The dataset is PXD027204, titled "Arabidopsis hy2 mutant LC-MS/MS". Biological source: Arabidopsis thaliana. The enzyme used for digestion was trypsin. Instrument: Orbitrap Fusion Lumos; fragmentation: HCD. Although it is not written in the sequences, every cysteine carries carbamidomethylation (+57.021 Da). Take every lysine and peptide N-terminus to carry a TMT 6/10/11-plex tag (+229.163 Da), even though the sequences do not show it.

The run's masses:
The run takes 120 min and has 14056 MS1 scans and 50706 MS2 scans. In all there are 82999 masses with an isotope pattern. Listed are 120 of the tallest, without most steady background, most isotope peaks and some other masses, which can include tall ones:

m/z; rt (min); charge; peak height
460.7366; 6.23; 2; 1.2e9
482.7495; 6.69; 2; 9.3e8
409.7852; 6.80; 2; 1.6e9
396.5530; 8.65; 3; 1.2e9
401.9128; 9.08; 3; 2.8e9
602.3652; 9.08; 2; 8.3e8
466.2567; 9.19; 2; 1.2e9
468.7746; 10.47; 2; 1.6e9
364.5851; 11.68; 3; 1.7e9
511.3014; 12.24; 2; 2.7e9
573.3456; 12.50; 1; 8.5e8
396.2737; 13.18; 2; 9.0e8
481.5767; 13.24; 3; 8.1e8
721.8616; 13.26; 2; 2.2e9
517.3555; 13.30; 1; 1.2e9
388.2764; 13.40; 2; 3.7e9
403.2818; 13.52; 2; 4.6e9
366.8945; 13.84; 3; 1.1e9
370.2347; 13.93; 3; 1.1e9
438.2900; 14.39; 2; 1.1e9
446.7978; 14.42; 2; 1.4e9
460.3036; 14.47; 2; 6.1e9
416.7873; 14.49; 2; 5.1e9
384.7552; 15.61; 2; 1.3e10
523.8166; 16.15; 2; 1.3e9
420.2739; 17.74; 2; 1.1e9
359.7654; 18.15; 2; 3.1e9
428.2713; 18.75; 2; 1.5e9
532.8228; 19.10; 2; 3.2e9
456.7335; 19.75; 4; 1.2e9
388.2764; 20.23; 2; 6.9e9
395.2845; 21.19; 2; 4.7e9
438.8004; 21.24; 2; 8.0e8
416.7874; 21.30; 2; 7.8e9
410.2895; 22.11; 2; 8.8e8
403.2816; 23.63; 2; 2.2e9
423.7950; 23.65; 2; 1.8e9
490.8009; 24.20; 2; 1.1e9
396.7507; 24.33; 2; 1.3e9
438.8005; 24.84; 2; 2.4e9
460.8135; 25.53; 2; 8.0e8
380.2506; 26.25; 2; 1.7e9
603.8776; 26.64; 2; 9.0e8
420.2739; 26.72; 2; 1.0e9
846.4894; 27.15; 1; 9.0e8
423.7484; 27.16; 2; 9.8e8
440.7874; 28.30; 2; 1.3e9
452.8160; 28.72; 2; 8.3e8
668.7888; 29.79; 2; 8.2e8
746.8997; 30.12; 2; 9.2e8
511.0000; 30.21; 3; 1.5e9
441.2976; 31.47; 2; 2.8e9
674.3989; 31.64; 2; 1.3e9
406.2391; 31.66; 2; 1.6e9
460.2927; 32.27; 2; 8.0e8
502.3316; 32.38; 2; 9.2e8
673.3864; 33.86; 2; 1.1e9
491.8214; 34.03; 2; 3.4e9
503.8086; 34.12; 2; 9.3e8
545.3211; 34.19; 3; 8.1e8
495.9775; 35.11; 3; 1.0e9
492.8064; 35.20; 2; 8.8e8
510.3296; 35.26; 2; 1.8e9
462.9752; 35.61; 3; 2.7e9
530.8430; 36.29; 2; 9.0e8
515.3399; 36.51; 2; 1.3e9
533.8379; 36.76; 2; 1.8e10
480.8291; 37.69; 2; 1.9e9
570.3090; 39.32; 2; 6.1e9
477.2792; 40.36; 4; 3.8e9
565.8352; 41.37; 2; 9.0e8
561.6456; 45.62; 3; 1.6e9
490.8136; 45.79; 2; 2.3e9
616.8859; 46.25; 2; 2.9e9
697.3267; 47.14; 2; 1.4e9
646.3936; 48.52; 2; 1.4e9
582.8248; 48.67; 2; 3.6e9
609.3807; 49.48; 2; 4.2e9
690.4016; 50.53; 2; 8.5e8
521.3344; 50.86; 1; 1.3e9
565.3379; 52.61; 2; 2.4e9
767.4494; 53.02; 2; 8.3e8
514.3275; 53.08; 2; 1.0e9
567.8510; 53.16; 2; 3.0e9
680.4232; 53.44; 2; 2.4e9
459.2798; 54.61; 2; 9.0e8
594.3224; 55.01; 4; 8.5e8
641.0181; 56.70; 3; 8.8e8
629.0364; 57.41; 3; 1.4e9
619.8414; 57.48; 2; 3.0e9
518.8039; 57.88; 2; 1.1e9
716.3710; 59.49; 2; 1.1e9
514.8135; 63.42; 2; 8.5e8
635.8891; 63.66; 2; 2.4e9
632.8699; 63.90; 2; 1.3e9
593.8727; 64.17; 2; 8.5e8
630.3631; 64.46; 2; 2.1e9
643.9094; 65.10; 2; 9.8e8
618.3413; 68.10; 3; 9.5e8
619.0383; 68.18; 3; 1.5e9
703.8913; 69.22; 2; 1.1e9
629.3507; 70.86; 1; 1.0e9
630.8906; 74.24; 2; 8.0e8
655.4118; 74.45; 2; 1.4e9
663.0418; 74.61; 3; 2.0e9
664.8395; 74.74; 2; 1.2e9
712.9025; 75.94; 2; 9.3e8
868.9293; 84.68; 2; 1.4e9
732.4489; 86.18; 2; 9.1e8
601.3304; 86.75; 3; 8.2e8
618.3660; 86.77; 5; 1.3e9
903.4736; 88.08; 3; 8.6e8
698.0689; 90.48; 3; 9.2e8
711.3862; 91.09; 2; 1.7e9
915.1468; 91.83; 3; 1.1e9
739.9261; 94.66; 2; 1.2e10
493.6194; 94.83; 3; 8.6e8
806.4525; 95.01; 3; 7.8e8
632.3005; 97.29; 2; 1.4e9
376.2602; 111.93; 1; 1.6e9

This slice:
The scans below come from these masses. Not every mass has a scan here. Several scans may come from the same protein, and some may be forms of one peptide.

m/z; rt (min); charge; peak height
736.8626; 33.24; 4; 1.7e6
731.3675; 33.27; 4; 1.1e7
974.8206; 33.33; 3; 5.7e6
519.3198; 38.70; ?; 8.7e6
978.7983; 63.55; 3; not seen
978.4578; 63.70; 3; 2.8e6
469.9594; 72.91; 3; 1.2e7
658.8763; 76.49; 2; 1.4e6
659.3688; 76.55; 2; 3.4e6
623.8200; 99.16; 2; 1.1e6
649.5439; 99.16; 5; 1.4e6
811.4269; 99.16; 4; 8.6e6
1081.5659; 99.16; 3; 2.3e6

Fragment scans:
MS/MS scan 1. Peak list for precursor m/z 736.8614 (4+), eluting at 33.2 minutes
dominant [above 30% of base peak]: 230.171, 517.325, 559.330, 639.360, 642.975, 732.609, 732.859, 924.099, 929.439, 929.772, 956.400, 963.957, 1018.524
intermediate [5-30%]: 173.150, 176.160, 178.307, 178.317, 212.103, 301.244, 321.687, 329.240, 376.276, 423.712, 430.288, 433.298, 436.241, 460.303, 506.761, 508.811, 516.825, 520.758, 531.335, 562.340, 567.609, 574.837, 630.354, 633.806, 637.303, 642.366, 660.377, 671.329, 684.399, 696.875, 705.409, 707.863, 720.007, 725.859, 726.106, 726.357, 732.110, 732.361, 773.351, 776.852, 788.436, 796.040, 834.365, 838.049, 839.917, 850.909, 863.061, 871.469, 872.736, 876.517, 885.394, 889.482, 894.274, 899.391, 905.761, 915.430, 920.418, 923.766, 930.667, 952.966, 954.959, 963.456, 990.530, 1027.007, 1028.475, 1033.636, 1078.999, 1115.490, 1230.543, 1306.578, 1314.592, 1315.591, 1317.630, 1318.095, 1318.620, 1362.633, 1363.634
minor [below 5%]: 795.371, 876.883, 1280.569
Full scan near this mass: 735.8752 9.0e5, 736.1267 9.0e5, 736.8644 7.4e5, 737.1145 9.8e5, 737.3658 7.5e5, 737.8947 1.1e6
Call: VTETQTEPEGNDDEDNKEGK with a sodium ion in place of a proton (+21.982 Da); the site is not settled, probability 90%
Interpreted peaks:
mz,ion
376.276,y1
433.298,y2
562.340,y3
460.303,y4++
1033.636,y5
517.325,y5++
574.837,y6++
639.360,y7++
696.875,y8++
839.917,y11++
915.430,y12++
963.957,y13++
642.975,y13+++
1028.475,y14++
1078.999,y15++
796.040,y17+++
872.736,y19+++
329.240,b1
430.288,b2
559.330,b3
660.377,b4
788.436,b5
889.482,b6
1018.524,b7
508.811,y5-NH3++
630.354,y7-H2O++
954.959,y13-H2O++
642.366,b4-H2O
871.469,b6-H2O
301.244,a1
531.335,a3
990.530,a7
732.361,parent-H2O++++
732.609,parent-NH3++++
230.171,whole tag
732.859,parent-NH3++++ isotope

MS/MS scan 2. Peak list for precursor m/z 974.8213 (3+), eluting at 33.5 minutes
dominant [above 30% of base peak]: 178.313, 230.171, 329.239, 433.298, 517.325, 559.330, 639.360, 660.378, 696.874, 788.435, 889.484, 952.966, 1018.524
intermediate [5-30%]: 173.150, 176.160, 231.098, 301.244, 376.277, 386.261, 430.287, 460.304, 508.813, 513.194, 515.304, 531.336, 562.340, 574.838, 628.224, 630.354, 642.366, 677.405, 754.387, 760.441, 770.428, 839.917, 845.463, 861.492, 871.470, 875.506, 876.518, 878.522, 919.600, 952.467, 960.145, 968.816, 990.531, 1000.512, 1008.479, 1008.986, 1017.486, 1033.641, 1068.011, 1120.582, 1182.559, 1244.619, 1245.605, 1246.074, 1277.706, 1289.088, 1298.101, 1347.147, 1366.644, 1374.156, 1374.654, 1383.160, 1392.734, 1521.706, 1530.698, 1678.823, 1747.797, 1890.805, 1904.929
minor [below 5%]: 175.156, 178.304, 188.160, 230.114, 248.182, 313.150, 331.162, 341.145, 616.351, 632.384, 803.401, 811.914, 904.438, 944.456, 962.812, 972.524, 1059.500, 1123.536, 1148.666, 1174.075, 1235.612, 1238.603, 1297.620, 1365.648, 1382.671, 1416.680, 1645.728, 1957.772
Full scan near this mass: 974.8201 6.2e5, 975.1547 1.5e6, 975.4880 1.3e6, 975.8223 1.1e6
Relative to scan 1, the neutral mass is about 21.97 Da lighter. Shared peaks include that scan's y3, y4++, y5, y5++, y6++, y7++, y8++ and y11++. Moved by the same mass, divided by the ion's charge: scan 1's y12++ to 904.438, y13++ to 952.966, y14++ to 1017.486, y15++ to 1068.011.
Call: VTETQTEPEGNDDEDNKEGK, probability 99%
Interpreted peaks:
mz,ion
376.277,y1
433.298,y2
562.340,y3
919.600,y4
460.304,y4++
1033.641,y5
517.325,y5++
1148.666,y6
574.838,y6++
1277.706,y7
639.360,y7++
1392.734,y8
696.874,y8++
754.387,y9++
1678.823,y11
839.917,y11++
904.438,y12++
1904.929,y13
952.966,y13++
1017.486,y14++
1068.011,y15++
1182.559,y17++
1297.620,y19++
329.239,b1
430.287,b2
559.330,b3
660.378,b4
788.435,b5
889.484,b6
1018.524,b7
1244.619,b9
1530.698,b12
1645.728,b13
508.813,y5-NH3++
630.354,y7-H2O++
944.456,y13-NH3++
1008.479,y14-H2O++
1008.986,y14-NH3++
1059.500,y15-NH3++
1123.536,y16-NH3++
1289.088,y19-NH3++
642.366,b4-H2O
770.428,b5-H2O
871.470,b6-H2O
1000.512,b7-H2O
301.244,a1
531.336,a3
632.384,a4
760.441,a5
861.492,a6
990.531,a7
968.816,parent-H2O+++
230.114,internal TQ
231.098,internal TE
313.150,internal TQT-H2O
331.162,internal TQT
513.194,internal PEGND
628.224,internal PEGNDD
230.171,whole tag

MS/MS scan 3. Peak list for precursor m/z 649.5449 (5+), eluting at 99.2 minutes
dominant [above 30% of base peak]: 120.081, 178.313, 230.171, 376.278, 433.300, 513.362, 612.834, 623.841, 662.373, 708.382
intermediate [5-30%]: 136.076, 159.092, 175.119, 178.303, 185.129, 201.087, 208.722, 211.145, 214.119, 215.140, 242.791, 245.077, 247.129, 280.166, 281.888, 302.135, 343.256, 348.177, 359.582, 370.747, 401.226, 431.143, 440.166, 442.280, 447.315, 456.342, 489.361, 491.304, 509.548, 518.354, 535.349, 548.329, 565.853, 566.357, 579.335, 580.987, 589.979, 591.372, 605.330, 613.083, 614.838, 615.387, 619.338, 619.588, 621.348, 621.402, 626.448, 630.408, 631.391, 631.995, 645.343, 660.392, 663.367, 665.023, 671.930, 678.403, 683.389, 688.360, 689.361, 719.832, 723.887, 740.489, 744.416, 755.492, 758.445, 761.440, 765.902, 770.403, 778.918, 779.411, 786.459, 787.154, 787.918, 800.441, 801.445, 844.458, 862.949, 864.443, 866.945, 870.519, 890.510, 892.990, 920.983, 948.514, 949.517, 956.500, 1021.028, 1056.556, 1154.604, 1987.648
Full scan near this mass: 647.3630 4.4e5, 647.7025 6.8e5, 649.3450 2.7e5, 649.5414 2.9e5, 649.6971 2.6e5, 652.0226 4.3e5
Call: LLGIEDADTPSRDDLAEALEQVNDGK via the M+1 peak, probability 99%
Interpreted peaks:
mz,ion
376.278,y1
433.300,y2
548.329,y3
662.373,y4
761.440,y5
343.256,b1
456.342,b2
513.362,b3
626.448,b4
755.492,b5
870.519,b6
864.443,b14++
920.983,b15++
956.500,b16++
1021.028,b17++
645.343,y4-NH3
744.416,y5-NH3
431.143,internal EDAD
230.171,whole tag

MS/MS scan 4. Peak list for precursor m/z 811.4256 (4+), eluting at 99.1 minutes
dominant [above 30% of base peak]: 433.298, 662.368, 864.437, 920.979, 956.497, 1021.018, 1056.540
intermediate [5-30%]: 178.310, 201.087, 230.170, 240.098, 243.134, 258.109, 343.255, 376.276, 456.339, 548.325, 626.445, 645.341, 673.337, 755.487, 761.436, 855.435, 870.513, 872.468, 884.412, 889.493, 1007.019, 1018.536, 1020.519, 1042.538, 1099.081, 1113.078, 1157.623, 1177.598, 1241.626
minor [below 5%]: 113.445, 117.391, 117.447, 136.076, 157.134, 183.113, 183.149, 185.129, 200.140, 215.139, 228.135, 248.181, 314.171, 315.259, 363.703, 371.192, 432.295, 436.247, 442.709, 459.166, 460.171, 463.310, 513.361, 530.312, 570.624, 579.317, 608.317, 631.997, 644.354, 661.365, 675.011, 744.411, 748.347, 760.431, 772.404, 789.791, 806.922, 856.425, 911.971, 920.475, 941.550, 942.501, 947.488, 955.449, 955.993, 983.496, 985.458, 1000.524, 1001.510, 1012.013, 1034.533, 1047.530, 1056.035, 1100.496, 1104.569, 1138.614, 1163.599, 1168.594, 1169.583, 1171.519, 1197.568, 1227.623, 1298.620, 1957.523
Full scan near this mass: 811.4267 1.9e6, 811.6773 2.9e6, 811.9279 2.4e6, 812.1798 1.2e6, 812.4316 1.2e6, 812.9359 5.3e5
Call: LLGIEDADTPSRDDLAEALEQVNDGK, probability 99%
Interpreted peaks:
mz,ion
376.276,y1
433.298,y2
548.325,y3
662.368,y4
761.436,y5
889.493,y6
1018.536,y7
343.255,b1
456.339,b2
513.361,b3
626.445,b4
755.487,b5
870.513,b6
941.550,b7
1157.623,b9
806.922,b13++
864.437,b14++
920.979,b15++
956.497,b16++
1021.018,b17++
1056.540,b18++
1113.078,b19++
1177.598,b20++
1241.626,b21++
530.312,y3-H2O
644.354,y4-H2O
645.341,y4-NH3
744.411,y5-NH3
872.468,y6-NH3
436.247,y6-H2O++
1000.524,y7-H2O
1001.510,y7-NH3
1034.533,y17-H2O++
855.435,b14-H2O++
911.971,b15-H2O++
947.488,b16-H2O++
1012.013,b17-H2O++
1047.530,b18-H2O++
1104.569,b19-NH3++
1168.594,b20-H2O++
315.259,a1
157.134,internal LA-CO
185.129,internal LA
200.140,internal QV-CO
201.087,internal AE
215.139,internal IE-CO
228.135,internal QV
240.098,internal EQ-H2O
243.134,internal IE
258.109,internal EQ
314.171,internal LAE
371.192,internal LEQ
230.170,whole tag

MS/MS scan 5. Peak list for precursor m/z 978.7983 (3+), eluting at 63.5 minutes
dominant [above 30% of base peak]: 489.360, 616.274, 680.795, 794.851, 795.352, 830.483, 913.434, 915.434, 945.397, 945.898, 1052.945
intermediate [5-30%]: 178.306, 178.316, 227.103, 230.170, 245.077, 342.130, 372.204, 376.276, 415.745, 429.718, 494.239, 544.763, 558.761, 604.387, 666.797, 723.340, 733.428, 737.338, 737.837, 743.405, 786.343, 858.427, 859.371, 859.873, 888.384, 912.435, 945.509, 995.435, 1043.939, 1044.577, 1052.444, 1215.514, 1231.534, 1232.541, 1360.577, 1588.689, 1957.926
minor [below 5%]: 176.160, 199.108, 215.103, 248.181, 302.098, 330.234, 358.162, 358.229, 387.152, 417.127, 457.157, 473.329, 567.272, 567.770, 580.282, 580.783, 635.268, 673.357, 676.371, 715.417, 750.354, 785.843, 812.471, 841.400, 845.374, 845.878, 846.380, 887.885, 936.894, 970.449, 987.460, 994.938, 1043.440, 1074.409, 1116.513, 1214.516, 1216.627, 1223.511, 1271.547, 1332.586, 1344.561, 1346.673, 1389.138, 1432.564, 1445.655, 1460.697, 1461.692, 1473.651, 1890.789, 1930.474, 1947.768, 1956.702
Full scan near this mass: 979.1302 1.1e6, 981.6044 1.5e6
Call: QNRDDEEDEIDEGDVDPEDLK via the M+1 peak, probability 90%
Interpreted peaks:
mz,ion
376.276,y1
489.360,y2
604.387,y3
733.428,y4
830.483,y5
415.745,y5++
945.509,y6
1044.577,y7
1216.627,y9
1460.697,y11
358.229,b1
743.405,b4
372.204,b4++
858.427,b5
429.718,b5++
494.239,b6++
1116.513,b7
558.761,b7++
1231.534,b8
616.274,b8++
1360.577,b9
680.795,b9++
737.338,b10++
1588.689,b11
794.851,b11++
859.371,b12++
887.885,b13++
945.397,b14++
994.938,b15++
1052.444,b16++
715.417,y4-H2O
812.471,y5-H2O
841.400,b5-NH3
970.449,b6-NH3
1214.516,b8-NH3
785.843,b11-H2O++
786.343,b11-NH3++
1043.440,b16-H2O++
1043.939,b16-NH3++
330.234,a1
1332.586,a9
199.108,internal PE-CO
215.103,internal DV
227.103,internal PE
245.077,internal DE
302.098,internal DEG
342.130,internal DPE
358.162,internal DEI
387.152,internal GDVD
417.127,internal DEGD
457.157,internal DPED
230.170,whole tag
737.837,b10++ isotope
795.352,b11++ isotope
859.873,b12++ isotope
888.384,b13++ isotope
945.898,b14++ isotope
995.435,b15++ isotope
1052.945,b16++ isotope
1215.514,b8-NH3 isotope
1232.541,b8 isotope
1461.692,y11 isotope

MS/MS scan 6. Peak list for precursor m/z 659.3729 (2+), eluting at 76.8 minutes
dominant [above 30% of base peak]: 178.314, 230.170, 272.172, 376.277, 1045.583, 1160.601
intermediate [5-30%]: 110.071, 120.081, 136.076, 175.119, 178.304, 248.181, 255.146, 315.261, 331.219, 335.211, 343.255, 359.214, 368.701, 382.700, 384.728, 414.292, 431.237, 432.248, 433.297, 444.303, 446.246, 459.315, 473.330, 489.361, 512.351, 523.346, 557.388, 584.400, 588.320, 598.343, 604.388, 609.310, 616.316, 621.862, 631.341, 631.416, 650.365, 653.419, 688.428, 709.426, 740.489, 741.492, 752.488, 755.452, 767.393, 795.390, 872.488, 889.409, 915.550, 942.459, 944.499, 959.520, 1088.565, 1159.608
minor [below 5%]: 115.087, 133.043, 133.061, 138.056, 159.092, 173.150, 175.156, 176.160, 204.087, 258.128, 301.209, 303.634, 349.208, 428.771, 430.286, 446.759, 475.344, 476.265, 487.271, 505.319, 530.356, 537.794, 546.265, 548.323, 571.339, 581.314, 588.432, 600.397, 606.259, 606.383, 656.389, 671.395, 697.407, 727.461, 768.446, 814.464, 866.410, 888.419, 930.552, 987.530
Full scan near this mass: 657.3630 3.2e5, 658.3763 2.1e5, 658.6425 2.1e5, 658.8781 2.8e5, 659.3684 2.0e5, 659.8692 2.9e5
Call: LTIMIEDPR via the M+1 peak, probability 90%
Interpreted peaks:
mz,ion
175.119,y1
272.172,y2
343.255,b1
444.303,b2
557.388,b3
688.428,b4
930.552,b6
1045.583,b7
255.146,y2-NH3
315.261,a1
650.365,parent-NH3++
230.170,whole tag

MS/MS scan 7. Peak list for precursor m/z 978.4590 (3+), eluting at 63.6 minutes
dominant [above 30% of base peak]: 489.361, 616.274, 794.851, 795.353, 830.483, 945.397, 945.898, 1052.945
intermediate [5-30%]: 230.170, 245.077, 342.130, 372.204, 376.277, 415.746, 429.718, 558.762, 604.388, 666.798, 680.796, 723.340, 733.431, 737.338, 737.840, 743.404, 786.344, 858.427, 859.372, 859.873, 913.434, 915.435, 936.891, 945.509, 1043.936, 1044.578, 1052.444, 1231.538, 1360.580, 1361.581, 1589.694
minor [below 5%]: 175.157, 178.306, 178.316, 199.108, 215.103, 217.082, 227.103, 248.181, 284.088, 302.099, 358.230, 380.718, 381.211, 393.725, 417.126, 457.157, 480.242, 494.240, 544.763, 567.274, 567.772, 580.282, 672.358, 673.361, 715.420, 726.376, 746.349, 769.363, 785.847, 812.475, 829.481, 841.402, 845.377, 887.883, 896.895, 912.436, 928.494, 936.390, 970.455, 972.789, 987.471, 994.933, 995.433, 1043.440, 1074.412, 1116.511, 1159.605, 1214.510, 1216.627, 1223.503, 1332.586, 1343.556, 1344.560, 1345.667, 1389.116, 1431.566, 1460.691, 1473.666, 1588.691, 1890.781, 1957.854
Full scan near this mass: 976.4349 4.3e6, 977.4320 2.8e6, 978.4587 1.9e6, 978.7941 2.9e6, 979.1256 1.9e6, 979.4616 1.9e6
Call: QNRDDEEDEIDEGDVDPEDLK, probability 99%
Interpreted peaks:
mz,ion
376.277,y1
489.361,y2
604.388,y3
733.431,y4
830.483,y5
415.746,y5++
945.509,y6
1044.578,y7
1159.605,y8
1216.627,y9
1345.667,y10
1460.691,y11
358.230,b1
743.404,b4
372.204,b4++
858.427,b5
429.718,b5++
987.471,b6
494.240,b6++
1116.511,b7
558.762,b7++
1231.538,b8
616.274,b8++
1360.580,b9
680.796,b9++
1473.666,b10
737.338,b10++
1588.691,b11
794.851,b11++
859.372,b12++
887.883,b13++
945.397,b14++
994.933,b15++
1052.444,b16++
715.420,y4-H2O
812.475,y5-H2O
726.376,b4-NH3
841.402,b5-NH3
1214.510,b8-NH3
1343.556,b9-NH3
785.847,b11-H2O++
786.344,b11-NH3++
936.390,b14-H2O++
936.891,b14-NH3++
1043.440,b16-H2O++
1043.936,b16-NH3++
1332.586,a9
972.789,parent-NH3+++
199.108,internal PE-CO
215.103,internal DV
217.082,internal DE-CO
227.103,internal PE
245.077,internal DE
284.088,internal DEG-H2O
302.099,internal DEG
342.130,internal DPE
417.126,internal DEGD
457.157,internal DPED
230.170,whole tag
737.840,b10++ isotope
795.353,b11++ isotope
945.898,b14++ isotope
995.433,b15++ isotope
1344.560,b9-NH3 isotope
1361.581,b9 isotope
1589.694,b11 isotope

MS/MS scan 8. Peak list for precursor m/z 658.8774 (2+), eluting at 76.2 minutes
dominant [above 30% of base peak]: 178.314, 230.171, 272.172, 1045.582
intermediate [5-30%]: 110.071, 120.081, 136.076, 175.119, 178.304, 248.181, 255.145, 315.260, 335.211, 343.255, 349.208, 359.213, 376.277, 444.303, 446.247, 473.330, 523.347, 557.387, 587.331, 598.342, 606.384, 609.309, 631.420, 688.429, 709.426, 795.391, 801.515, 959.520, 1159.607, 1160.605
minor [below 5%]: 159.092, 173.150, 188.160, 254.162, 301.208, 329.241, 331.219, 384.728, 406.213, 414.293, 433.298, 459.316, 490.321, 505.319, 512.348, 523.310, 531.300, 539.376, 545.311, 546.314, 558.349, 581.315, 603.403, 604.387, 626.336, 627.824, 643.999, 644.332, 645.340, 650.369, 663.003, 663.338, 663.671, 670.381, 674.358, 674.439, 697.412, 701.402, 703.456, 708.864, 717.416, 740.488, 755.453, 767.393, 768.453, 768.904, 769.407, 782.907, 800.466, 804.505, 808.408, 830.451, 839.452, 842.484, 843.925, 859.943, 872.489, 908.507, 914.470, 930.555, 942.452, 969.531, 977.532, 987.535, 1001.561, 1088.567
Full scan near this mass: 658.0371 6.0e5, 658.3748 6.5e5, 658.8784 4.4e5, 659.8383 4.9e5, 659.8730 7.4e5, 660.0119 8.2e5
Call: LTIMIEDPR, probability 99%
Interpreted peaks:
mz,ion
175.119,y1
272.172,y2
343.255,b1
444.303,b2
557.387,b3
688.429,b4
801.515,b5
930.555,b6
1045.582,b7
254.162,y2-H2O
255.145,y2-NH3
539.376,b3-H2O
315.260,a1
650.369,parent-NH3++
230.171,whole tag

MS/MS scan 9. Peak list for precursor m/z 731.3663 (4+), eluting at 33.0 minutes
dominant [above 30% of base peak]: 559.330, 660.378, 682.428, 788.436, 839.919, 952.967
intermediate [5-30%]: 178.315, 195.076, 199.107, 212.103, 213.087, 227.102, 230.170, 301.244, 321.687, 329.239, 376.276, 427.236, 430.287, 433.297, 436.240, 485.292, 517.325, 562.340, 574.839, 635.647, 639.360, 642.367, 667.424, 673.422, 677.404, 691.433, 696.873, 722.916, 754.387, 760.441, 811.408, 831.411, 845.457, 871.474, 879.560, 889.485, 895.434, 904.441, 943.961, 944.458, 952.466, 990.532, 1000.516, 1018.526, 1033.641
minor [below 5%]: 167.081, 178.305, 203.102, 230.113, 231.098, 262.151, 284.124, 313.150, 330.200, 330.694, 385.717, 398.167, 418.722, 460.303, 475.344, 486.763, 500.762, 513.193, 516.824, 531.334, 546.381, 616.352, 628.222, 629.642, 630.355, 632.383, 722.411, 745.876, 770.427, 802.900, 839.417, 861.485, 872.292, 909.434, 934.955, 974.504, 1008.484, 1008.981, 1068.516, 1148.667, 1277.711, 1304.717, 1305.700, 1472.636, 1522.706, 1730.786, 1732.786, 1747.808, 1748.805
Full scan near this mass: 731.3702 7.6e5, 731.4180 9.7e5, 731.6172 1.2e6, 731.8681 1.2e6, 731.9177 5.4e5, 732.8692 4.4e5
Same neutral mass as scan 2, at another charge. Recurring here: scan 2's y6++, y7, y7++, y8++, y9++, y11++, y12++ and y13++.
Call: VTETQTEPEGNDDEDNKEGK, probability 99%
Interpreted peaks:
mz,ion
376.276,y1
433.297,y2
562.340,y3
460.303,y4++
1033.641,y5
517.325,y5++
1148.667,y6
574.839,y6++
1277.711,y7
639.360,y7++
696.873,y8++
754.387,y9++
811.408,y10++
839.919,y11++
904.441,y12++
952.967,y13++
635.647,y13+++
329.239,b1
430.287,b2
559.330,b3
660.378,b4
788.436,b5
889.485,b6
1018.526,b7
630.355,y7-H2O++
745.876,y9-NH3++
802.900,y10-NH3++
831.411,y11-NH3++
895.434,y12-H2O++
943.961,y13-H2O++
944.458,y13-NH3++
1008.484,y14-H2O++
1008.981,y14-NH3++
642.367,b4-H2O
770.427,b5-H2O
871.474,b6-H2O
1000.516,b7-H2O
301.244,a1
531.334,a3
632.383,a4
760.441,a5
861.485,a6
990.532,a7
199.107,internal EP-CO
203.102,internal TE-CO
212.103,internal TQ-H2O
213.087,internal TE-H2O
227.102,internal EP
230.113,internal TQ
231.098,internal TE
284.124,internal PEG
398.167,internal PEGN
513.193,internal PEGND
628.222,internal PEGNDD
230.170,whole tag

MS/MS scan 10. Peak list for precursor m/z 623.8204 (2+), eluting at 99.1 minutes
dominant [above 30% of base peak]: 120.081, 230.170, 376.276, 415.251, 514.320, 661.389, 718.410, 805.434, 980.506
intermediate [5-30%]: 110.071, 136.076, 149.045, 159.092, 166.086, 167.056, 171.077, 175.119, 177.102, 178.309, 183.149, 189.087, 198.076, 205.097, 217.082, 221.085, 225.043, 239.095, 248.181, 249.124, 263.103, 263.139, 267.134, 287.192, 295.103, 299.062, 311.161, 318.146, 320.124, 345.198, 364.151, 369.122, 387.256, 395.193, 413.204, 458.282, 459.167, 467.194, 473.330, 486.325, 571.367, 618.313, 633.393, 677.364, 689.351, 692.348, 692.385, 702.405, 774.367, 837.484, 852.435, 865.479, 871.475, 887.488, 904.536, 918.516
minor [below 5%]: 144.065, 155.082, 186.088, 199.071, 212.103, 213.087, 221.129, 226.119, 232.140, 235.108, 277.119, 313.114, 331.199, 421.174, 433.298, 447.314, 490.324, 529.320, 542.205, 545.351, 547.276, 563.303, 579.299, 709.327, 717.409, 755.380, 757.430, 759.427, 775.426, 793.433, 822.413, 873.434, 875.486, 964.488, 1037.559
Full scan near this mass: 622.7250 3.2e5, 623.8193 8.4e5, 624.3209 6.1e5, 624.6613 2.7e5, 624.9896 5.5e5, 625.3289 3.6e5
Call: GQVFGFDTF, probability 99%
Interpreted peaks:
mz,ion
166.086,y1
267.134,y2
287.192,b1
415.251,b2
514.320,b3
661.389,b4
718.410,b5
865.479,b6
980.506,b7
249.124,y2-H2O
364.151,y3-H2O
387.256,a2
486.325,a3
633.393,a4
837.484,a6
177.102,internal FG-CO
189.087,internal DT-CO
199.071,internal DT-H2O
205.097,internal FG
217.082,internal DT
235.108,internal FD-CO
263.103,internal FD
320.124,internal GFD
421.174,internal GFDT
467.194,internal FGFD
120.081,F immonium
230.170,whole tag

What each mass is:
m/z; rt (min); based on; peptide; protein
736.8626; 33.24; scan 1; VTETQTEPEGNDDEDNKEGK with a sodium ion in place of a proton (+21.982 Da); the site is not settled; EGY2
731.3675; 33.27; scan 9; VTETQTEPEGNDDEDNKEGK; EGY2
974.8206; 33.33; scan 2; VTETQTEPEGNDDEDNKEGK; EGY2
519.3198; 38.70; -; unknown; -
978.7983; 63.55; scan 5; QNRDDEEDEIDEGDVDPEDLK via the M+1 peak; Y3IP1
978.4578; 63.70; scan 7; QNRDDEEDEIDEGDVDPEDLK; Y3IP1
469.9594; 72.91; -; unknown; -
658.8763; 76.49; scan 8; LTIMIEDPR; Y3IP1
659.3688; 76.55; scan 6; LTIMIEDPR via the M+1 peak; Y3IP1
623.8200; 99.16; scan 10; GQVFGFDTF; EGY2
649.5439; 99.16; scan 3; LLGIEDADTPSRDDLAEALEQVNDGK via the M+1 peak; Y3IP1
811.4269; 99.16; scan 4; LLGIEDADTPSRDDLAEALEQVNDGK; Y3IP1
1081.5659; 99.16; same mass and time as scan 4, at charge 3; LLGIEDADTPSRDDLAEALEQVNDGK; Y3IP1

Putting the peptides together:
- Scans 1, 2, 9 and 10: 2 peptides of Probable zinc metalloprotease EGY2, chloroplastic (EGY2, Q9FFK3). These scans cover residues 65-84 and 189-197 of its 556 residues.
- Scans 3, 4, 5, 6, 7 and 8: 3 peptides of Ycf3-interacting protein 1, chloroplastic (Y3IP1, Q9LU01). These scans cover residues 88-108, 133-141 and 148-173 of its 280 residues.